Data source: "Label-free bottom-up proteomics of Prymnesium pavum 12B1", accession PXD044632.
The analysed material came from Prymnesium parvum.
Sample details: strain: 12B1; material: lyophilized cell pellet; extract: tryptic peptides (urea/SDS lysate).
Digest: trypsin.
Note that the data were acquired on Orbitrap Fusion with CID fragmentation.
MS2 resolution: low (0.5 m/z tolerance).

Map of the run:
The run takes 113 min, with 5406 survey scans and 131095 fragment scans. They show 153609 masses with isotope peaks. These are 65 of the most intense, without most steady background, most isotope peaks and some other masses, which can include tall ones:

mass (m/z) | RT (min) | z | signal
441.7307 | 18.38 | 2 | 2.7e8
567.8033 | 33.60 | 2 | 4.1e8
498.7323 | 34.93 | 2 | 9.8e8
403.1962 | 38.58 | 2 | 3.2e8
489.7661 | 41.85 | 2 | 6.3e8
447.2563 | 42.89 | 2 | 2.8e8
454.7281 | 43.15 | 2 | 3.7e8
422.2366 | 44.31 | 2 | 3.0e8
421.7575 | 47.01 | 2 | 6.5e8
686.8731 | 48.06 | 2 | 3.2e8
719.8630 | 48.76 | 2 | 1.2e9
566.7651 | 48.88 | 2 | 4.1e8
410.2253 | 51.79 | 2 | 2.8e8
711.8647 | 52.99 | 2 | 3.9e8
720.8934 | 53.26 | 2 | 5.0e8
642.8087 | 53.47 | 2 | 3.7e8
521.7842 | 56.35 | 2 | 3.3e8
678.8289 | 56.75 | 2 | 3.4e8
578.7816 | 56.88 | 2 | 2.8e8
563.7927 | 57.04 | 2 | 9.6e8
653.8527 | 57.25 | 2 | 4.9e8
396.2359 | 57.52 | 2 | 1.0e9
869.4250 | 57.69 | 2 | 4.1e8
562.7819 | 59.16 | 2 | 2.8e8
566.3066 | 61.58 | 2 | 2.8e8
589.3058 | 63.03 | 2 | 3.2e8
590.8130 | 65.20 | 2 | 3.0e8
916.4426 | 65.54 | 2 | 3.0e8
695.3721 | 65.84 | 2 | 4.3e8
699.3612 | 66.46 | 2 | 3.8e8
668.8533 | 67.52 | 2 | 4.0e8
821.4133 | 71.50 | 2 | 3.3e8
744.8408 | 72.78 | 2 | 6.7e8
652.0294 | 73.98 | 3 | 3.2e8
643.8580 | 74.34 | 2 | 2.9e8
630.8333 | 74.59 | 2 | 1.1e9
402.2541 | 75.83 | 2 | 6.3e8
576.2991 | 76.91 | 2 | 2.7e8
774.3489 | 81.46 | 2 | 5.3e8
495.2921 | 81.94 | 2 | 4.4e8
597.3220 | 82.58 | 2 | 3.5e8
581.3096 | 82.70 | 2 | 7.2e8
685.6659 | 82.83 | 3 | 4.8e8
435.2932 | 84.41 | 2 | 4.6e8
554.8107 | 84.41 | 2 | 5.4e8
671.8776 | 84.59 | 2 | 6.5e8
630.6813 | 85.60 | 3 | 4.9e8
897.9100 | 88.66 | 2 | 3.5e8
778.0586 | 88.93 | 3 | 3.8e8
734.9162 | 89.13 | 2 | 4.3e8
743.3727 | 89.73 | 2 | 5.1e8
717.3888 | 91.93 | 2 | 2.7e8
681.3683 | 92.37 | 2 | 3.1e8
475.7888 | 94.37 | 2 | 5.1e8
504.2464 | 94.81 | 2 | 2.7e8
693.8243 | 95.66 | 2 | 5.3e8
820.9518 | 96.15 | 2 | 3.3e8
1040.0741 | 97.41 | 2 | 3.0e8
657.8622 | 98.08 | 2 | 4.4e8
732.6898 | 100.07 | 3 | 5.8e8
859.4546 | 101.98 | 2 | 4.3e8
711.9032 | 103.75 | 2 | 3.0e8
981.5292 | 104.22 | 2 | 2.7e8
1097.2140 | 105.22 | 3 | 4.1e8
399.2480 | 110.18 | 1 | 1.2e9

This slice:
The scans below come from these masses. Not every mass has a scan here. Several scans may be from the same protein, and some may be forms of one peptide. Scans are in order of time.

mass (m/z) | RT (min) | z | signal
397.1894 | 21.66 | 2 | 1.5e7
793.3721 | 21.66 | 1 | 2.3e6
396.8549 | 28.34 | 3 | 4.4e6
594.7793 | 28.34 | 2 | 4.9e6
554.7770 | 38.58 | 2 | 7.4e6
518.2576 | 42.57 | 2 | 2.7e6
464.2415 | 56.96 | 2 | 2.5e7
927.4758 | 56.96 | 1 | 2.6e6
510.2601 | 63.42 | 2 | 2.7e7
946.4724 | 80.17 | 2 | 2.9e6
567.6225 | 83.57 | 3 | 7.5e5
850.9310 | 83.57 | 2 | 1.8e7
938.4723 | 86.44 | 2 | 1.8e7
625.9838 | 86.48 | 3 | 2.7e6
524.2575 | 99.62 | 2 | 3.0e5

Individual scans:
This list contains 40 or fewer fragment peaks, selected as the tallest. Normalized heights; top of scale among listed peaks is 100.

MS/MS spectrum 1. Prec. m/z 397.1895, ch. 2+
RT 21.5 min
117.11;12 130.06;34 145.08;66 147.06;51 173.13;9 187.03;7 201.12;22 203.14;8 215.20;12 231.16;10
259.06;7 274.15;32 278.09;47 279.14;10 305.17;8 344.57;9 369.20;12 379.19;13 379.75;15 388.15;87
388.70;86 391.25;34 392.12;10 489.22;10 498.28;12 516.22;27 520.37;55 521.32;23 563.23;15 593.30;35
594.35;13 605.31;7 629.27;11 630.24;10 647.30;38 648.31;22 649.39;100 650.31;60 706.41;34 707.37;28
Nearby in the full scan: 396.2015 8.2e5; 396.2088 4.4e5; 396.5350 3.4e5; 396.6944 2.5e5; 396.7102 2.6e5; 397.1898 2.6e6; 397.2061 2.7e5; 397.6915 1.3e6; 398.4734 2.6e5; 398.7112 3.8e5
Peak assignments: 147.06 = y1, 278.09 = y2, 391.25 = y3, 520.37 = y4, 649.39 = y5, 706.41 = y6, 145.08 = b2, 274.15 = b3, 516.22 = b5, 647.30 = b6, 498.28 = b5-H2O, 629.27 = b6-H2O, 117.11 = a2, 388.15 = parent-H2O^2, 392.12 = y3 M+1, 521.32 = y4 M+1
First choice: SGEELMK, 0.99
From: phosphopyruvate hydratase (AB1Y20_006690, A0AB34IZ43)

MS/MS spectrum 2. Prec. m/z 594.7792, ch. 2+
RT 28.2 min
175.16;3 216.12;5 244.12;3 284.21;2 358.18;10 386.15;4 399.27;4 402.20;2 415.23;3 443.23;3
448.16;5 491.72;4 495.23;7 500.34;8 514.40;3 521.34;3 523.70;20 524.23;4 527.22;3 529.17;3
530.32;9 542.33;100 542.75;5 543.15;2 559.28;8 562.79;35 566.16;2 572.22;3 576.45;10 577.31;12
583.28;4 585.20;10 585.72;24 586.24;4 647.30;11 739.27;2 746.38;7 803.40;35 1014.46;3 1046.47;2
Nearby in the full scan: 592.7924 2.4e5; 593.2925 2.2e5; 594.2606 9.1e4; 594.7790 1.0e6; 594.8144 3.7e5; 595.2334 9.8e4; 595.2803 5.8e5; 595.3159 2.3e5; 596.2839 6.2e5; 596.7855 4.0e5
Peak assignments: 175.16 = y1, 399.27 = y3, 500.34 = y4, 647.30 = y5, 746.38 = y6, 803.40 = y7, 402.20 = y7^2, 495.23 = y8^2, 1046.47 = y9, 523.70 = y9^2, 559.28 = y10^2, 386.15 = b4, 443.23 = b5, 542.33 = b6, 1014.46 = b10, 524.23 = b6-H2O, 358.18 = a4, 415.23 = a5, 514.40 = a6, 585.72 = parent-H2O^2
First choice: AAGWGVM[Oxidation]TSHR, 0.99
From: phosphopyruvate hydratase (AB1Y20_006690, A0AB34IZ43)

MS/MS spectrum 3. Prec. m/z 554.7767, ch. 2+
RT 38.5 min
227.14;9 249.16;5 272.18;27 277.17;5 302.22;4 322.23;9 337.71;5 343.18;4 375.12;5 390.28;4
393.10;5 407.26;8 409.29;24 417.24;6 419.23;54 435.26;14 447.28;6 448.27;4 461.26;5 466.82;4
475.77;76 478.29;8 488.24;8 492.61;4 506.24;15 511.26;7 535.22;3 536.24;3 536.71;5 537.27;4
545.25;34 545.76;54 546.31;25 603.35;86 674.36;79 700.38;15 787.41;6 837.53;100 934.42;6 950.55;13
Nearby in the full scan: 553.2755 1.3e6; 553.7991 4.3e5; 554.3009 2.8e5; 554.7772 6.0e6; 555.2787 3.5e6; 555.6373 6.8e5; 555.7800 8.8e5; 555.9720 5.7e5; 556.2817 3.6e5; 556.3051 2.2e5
Peak assignments: 322.23 = y2, 409.29 = y3, 603.35 = y5, 302.22 = y5^2, 674.36 = y6, 337.71 = y6^2, 837.53 = y7, 419.23 = y7^2, 950.55 = y8, 475.77 = y8^2, 511.26 = y9^2, 272.18 = b3, 435.26 = b4, 506.24 = b5, 700.38 = b7, 787.41 = b8, 934.42 = b9, 466.82 = y8-H2O^2, 417.24 = b4-H2O, 488.24 = b5-H2O, 407.26 = a4, 478.29 = a5, 545.76 = parent-H2O^2
First choice: SAIYAGHSFR, 0.99
From: phosphopyruvate hydratase (AB1Y20_006690, A0AB34IZ43)

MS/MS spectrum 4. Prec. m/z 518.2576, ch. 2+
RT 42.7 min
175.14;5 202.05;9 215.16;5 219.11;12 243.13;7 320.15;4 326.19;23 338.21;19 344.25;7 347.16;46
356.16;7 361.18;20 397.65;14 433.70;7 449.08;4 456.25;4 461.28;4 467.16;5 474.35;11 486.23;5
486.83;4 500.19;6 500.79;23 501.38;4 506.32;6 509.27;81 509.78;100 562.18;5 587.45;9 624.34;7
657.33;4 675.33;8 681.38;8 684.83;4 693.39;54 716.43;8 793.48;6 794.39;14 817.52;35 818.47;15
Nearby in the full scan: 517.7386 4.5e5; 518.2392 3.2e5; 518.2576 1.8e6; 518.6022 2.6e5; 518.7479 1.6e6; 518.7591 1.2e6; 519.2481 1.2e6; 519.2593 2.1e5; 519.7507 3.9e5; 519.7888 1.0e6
Peak assignments: 175.14 = y1, 361.18 = y3, 474.35 = y4, 587.45 = y5, 716.43 = y6, 817.52 = y7, 219.11 = b2, 320.15 = b3, 449.08 = b4, 562.18 = b5, 675.33 = b6, 344.25 = y3-NH3, 456.25 = y4-H2O, 202.05 = b2-NH3, 657.33 = b6-H2O, 509.27 = parent-H2O^2, 818.47 = y7 M+1
First choice: AM[Oxidation]TELLGER, 0.99
From: phosphopyruvate hydratase (AB1Y20_006690, A0AB34IZ43)

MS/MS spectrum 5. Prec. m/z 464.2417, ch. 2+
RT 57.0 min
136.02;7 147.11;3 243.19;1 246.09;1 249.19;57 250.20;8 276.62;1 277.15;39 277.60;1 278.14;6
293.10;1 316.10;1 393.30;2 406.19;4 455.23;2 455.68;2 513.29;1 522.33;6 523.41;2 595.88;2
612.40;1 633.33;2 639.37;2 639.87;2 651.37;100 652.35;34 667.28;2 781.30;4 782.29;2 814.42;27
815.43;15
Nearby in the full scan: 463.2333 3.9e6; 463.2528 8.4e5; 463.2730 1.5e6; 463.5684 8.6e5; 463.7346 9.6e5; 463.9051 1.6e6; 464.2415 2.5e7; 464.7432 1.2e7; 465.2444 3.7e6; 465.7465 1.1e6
Peak assignments: 147.11 = y1, 393.30 = y3, 522.33 = y4, 651.37 = y5, 814.42 = y6, 277.15 = b2, 406.19 = b3, 781.30 = b6, 249.19 = a2, 455.23 = parent-H2O^2, 136.02 = immonium Y, 523.41 = y4 M+1, 652.35 = y5 M+1, 782.29 = b6 M+1, 815.43 = y6 M+1
First choice: IYEEFVK, 0.99
From: phosphopyruvate hydratase (AB1Y20_006690, A0AB34IZ43)

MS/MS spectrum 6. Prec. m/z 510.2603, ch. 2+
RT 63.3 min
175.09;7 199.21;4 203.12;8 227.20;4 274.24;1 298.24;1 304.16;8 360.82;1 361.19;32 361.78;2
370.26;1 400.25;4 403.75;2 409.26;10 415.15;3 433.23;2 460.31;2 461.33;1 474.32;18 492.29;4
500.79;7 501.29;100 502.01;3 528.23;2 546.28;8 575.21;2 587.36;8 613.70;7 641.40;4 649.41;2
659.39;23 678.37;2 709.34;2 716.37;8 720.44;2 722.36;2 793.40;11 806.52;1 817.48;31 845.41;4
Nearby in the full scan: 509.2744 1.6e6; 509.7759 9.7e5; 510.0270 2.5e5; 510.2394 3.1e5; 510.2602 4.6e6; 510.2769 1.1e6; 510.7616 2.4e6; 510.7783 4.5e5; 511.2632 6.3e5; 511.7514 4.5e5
Relative to scan 4, this peptide measures about 15.99 Da lighter. The peaks in common include scan 4's y3, y4, y5 and y7. Shifted by that mass: that scan's b2 to 203.12, b4 to 433.23, b5 to 546.28, b6 to 659.39.
Peak assignments: 361.19 = y3, 474.32 = y4, 587.36 = y5, 817.48 = y7, 409.26 = y7^2, 203.12 = b2, 433.23 = b4, 546.28 = b5, 659.39 = b6, 845.41 = b8, 400.25 = y7-H2O^2, 415.15 = b4-H2O, 528.23 = b5-H2O, 641.40 = b6-H2O, 716.37 = y6 or b7, 501.29 = parent-H2O^2
First choice: AMTELLGER, 0.99
From: phosphopyruvate hydratase (AB1Y20_006690, A0AB34IZ43)

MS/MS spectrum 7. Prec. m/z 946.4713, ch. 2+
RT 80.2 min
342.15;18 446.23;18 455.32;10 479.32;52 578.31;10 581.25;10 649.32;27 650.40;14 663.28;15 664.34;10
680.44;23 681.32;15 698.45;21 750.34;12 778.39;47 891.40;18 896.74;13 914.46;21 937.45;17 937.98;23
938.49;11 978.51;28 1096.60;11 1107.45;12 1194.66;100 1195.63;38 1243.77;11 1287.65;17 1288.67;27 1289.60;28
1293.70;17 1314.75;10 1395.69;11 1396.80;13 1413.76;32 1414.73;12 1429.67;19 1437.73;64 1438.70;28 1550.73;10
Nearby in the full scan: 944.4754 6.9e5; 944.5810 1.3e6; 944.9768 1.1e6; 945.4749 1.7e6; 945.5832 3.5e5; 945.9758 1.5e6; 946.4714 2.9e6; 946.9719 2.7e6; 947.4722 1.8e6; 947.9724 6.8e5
Peak assignments: 479.32 = y4, 578.31 = y5, 649.32 = y6, 778.39 = y7, 891.40 = y8, 978.51 = y9, 1107.45 = y10, 1194.66 = y11, 1293.70 = y12, 1437.73 = y14, 1550.73 = y15, 342.15 = b3, 455.32 = b4, 698.45 = b7, 914.46 = b9, 1243.77 = b12, 1314.75 = b13, 1413.76 = b14, 581.25 = b6-H2O, 680.44 = b7-H2O, 1096.60 = b11-H2O, 1395.69 = b14-H2O, 1396.80 = b14-NH3, 937.45 = parent-H2O^2, 650.40 = y6 M+1, 1195.63 = y11 M+1, 1414.73 = b14 M+1, 1438.70 = y14 M+1
First choice: VNQIGSVSESIEAVNM[Oxidation]AK, 0.99
From: phosphopyruvate hydratase (AB1Y20_006690, A0AB34IZ43)

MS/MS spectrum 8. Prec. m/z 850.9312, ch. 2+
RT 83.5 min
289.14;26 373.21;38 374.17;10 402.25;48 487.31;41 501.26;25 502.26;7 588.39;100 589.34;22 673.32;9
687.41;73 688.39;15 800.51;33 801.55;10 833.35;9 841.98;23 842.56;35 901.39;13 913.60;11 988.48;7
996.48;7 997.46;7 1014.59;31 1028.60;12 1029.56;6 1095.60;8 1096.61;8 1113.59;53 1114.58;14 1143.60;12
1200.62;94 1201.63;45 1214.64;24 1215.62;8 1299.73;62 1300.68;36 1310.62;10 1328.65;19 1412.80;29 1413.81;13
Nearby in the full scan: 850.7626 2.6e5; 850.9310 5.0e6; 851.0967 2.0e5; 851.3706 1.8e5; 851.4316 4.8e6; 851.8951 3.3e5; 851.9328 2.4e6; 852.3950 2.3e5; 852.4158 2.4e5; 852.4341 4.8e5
Peak assignments: 373.21 = y3, 487.31 = y4, 588.39 = y5, 687.41 = y6, 800.51 = y7, 913.60 = y8, 1028.60 = y9, 1143.60 = y10, 1200.62 = y11, 1299.73 = y12, 1412.80 = y13, 289.14 = b2, 402.25 = b3, 501.26 = b4, 673.32 = b6, 901.39 = b8, 1014.59 = b9, 1113.59 = b10, 1214.64 = b11, 1328.65 = b12, 996.48 = b9-H2O, 997.46 = b9-NH3, 1095.60 = b10-H2O, 1096.61 = b10-NH3, 1310.62 = b12-H2O, 841.98 = parent-H2O^2, 502.26 = b4 M+1, 589.34 = y5 M+1, 688.39 = y6 M+1, 801.55 = y7 M+1, 1029.56 = y9 M+1, 1114.58 = b10 M+1, 1201.63 = y11 M+1, 1215.62 = b11 M+1, 1300.68 = y12 M+1, 1413.81 = y13 M+1
First choice: C[Carbamidomethyl]QIVGDDLLVTNPTR, 0.99
From: phosphopyruvate hydratase (AB1Y20_006690, A0AB34IZ43)

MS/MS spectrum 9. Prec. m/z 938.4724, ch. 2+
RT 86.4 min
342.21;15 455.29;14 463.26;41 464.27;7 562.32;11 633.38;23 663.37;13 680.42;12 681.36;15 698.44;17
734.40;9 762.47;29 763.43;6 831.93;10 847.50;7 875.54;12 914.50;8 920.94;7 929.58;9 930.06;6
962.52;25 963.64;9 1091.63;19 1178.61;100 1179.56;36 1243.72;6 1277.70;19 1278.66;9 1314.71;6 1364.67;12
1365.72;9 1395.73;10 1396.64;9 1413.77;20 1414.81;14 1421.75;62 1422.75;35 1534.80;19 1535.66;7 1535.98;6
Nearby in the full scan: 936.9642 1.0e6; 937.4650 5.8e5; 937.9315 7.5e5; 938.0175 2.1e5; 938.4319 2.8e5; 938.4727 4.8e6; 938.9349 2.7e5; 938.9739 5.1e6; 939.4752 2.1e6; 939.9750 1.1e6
Compared with scan 7, this peptide measures about 16.00 Da lighter. The peaks in common include scan 7's b3, b4, b7, b9, b12, b13 and b14. Shifted by that mass: that scan's y4 to 463.26, y5 to 562.32, y6 to 633.38, y7 to 762.47, y8 to 875.54.
Peak assignments: 463.26 = y4, 562.32 = y5, 633.38 = y6, 762.47 = y7, 875.54 = y8, 962.52 = y9, 1091.63 = y10, 1178.61 = y11, 1277.70 = y12, 1364.67 = y13, 1421.75 = y14, 1534.80 = y15, 831.93 = y16^2, 342.21 = b3, 455.29 = b4, 698.44 = b7, 914.50 = b9, 1243.72 = b12, 1314.71 = b13, 1413.77 = b14, 680.42 = b7-H2O, 681.36 = b7-NH3, 1395.73 = b14-H2O, 929.58 = parent-H2O^2, 464.27 = y4 M+1, 763.43 = y7 M+1, 963.64 = y9 M+1, 1179.56 = y11 M+1, 1278.66 = y12 M+1, 1365.72 = y13 M+1, 1396.64 = b14-H2O M+1, 1414.81 = b14 M+1, 1422.75 = y14 M+1, 1535.66 = y15 M+1
First choice: VNQIGSVSESIEAVNMAK, 0.99
From: phosphopyruvate hydratase (AB1Y20_006690, A0AB34IZ43)

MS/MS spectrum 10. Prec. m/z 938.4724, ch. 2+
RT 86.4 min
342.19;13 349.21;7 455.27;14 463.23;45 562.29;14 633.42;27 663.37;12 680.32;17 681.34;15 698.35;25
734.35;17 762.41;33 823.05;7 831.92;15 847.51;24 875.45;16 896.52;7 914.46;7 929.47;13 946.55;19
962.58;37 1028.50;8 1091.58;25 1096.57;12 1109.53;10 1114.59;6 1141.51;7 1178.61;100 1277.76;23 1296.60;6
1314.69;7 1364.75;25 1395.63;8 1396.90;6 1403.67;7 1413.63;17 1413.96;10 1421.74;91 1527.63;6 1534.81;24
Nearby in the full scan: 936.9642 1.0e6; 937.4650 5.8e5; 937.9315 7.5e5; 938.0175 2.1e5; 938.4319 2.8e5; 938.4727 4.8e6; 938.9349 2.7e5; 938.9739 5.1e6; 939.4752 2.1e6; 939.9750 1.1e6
Same precursor as scan 9 and at about the same time. The peaks in common include scan 9's y9, y10, y11, y12, y13, y14, y15 and y16^2.
Peak assignments: 349.21 = y3, 463.23 = y4, 562.29 = y5, 633.42 = y6, 762.41 = y7, 875.45 = y8, 962.58 = y9, 1091.58 = y10, 1178.61 = y11, 1277.76 = y12, 1364.75 = y13, 1421.74 = y14, 1534.81 = y15, 831.92 = y16^2, 342.19 = b3, 455.27 = b4, 698.35 = b7, 914.46 = b9, 1114.59 = b11, 1314.69 = b13, 1413.63 = b14, 1527.63 = b15, 1403.67 = y14-H2O, 823.05 = y16-H2O^2, 680.32 = b7-H2O, 896.52 = b9-H2O, 1096.57 = b11-H2O, 1296.60 = b13-H2O, 1395.63 = b14-H2O, 1396.90 = b14-NH3, 929.47 = parent-H2O^2
First choice: VNQIGSVSESIEAVNMAK, 0.99
From: phosphopyruvate hydratase (AB1Y20_006690, A0AB34IZ43)

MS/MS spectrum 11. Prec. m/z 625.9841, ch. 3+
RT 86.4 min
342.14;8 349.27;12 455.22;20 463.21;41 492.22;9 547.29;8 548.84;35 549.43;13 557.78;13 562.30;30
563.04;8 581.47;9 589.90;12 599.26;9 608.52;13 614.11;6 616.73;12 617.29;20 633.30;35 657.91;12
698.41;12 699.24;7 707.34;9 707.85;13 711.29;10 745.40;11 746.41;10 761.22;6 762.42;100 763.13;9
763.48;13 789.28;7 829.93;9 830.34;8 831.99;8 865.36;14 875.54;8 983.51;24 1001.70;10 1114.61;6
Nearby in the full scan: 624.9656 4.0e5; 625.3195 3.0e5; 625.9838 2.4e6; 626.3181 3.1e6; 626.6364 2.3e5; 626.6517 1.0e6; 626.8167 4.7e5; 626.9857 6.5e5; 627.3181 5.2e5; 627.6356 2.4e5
The same neutral mass as scan 9, at another charge and at about the same time. The peaks in common include that scan's b4, b7, y4, y5, y6, y7, y8 and y16^2.
Peak assignments: 349.27 = y3, 463.21 = y4, 562.30 = y5, 633.30 = y6, 762.42 = y7, 875.54 = y8, 589.90 = y11^2, 711.29 = y14^2, 831.99 = y16^2, 342.14 = b3, 455.22 = b4, 599.26 = b6, 698.41 = b7, 1114.61 = b11, 557.78 = b11^2, 657.91 = b13^2, 707.85 = b14^2, 829.93 = b16^2, 865.36 = b17^2, 745.40 = y7-NH3, 983.51 = b10-H2O, 492.22 = b10-H2O^2, 548.84 = b11-H2O^2, 699.24 = b7 M+1
First choice: VNQIGSVSESIEAVNMAK, 0.99
From: phosphopyruvate hydratase (AB1Y20_006690, A0AB34IZ43)

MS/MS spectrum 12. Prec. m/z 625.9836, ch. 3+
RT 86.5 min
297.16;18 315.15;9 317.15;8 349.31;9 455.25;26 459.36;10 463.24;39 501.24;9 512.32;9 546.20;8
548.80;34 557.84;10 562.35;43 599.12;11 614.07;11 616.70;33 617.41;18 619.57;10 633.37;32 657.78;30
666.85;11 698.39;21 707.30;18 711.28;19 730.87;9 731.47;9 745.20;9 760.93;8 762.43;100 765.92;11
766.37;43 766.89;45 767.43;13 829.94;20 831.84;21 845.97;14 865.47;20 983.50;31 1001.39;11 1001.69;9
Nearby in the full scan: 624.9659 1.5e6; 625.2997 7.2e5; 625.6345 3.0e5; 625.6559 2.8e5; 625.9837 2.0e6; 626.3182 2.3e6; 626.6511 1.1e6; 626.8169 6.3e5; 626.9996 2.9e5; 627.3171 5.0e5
The same neutral mass as scan 9, in a different charge state and at about the same time. The peaks in common include scan 9's b4, b7, y4, y5, y6, y7 and y16^2.
Peak assignments: 349.31 = y3, 463.24 = y4, 562.35 = y5, 633.37 = y6, 317.15 = y6^2, 762.43 = y7, 546.20 = y10^2, 711.28 = y14^2, 831.84 = y16^2, 455.25 = b4, 512.32 = b5, 698.39 = b7, 1001.39 = b10, 501.24 = b10^2, 557.84 = b11^2, 657.78 = b13^2, 707.30 = b14^2, 829.94 = b16^2, 865.47 = b17^2, 983.50 = b10-H2O, 548.80 = b11-H2O^2
First choice: VNQIGSVSESIEAVNMAK, 0.99
From: phosphopyruvate hydratase (AB1Y20_006690, A0AB34IZ43)

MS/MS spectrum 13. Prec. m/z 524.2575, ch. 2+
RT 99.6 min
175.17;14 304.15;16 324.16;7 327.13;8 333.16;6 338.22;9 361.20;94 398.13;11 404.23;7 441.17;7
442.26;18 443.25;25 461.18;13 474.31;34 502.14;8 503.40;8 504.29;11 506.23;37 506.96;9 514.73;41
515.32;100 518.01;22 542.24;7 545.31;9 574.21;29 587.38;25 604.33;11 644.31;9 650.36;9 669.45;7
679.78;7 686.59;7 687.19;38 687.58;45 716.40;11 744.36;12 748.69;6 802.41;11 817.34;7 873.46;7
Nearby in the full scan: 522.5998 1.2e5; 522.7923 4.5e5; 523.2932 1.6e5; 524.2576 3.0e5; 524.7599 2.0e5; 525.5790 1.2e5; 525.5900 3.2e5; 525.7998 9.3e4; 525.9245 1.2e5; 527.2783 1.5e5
Relative to scan 6, the neutral mass is about 27.99 Da heavier. The peaks in common include that scan's y3, y4, y5 and y7. Shifted by that mass: scan 6's b4 to 461.18, b5 to 574.21, b6 to 687.19, b8 to 873.46.
Peak assignments: 175.17 = y1, 361.20 = y3, 474.31 = y4, 587.38 = y5, 716.40 = y6, 817.34 = y7, 461.18 = b4, 574.21 = b5, 687.19 = b6, 744.36 = b7, 873.46 = b8, 443.25 = b4-H2O, 669.45 = b6-H2O, 304.15 = y2 or a3, 515.32 = parent-H2O^2
First choice: [Formyl]-AMTELLGER, 0.90
From: phosphopyruvate hydratase (AB1Y20_006690, A0AB34IZ43)

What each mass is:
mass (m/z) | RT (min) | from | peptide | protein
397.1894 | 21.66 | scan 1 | SGEELMK | phosphopyruvate hydratase (A0AB34IZ43)
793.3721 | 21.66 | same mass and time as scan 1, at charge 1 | SGEELMK | phosphopyruvate hydratase (A0AB34IZ43)
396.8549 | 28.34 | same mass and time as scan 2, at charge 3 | AAGWGVM[Oxidation]TSHR | phosphopyruvate hydratase (A0AB34IZ43)
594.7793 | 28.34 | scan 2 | AAGWGVM[Oxidation]TSHR | phosphopyruvate hydratase (A0AB34IZ43)
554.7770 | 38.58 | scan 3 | SAIYAGHSFR | phosphopyruvate hydratase (A0AB34IZ43)
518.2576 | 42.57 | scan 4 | AM[Oxidation]TELLGER | phosphopyruvate hydratase (A0AB34IZ43)
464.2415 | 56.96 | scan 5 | IYEEFVK | phosphopyruvate hydratase (A0AB34IZ43)
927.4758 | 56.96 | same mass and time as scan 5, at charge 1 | IYEEFVK | phosphopyruvate hydratase (A0AB34IZ43)
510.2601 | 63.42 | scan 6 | AMTELLGER | phosphopyruvate hydratase (A0AB34IZ43)
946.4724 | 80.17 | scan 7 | VNQIGSVSESIEAVNM[Oxidation]AK | phosphopyruvate hydratase (A0AB34IZ43)
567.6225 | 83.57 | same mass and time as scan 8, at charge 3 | C[Carbamidomethyl]QIVGDDLLVTNPTR | phosphopyruvate hydratase (A0AB34IZ43)
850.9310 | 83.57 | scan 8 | C[Carbamidomethyl]QIVGDDLLVTNPTR | phosphopyruvate hydratase (A0AB34IZ43)
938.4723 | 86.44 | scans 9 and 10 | VNQIGSVSESIEAVNMAK | phosphopyruvate hydratase (A0AB34IZ43)
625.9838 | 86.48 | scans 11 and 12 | VNQIGSVSESIEAVNMAK | phosphopyruvate hydratase (A0AB34IZ43)
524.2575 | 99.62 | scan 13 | [Formyl]-AMTELLGER | phosphopyruvate hydratase (A0AB34IZ43)

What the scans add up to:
- Scans 1, 2, 3, 4, 5, 6, 7, 8, 9, 10, 11, 12 and 13: 7 peptides of phosphopyruvate hydratase (AB1Y20_006690, A0AB34IZ43). These scans cover residues 334-347, 368-391, 408-436 and 484-493 of its 498 residues.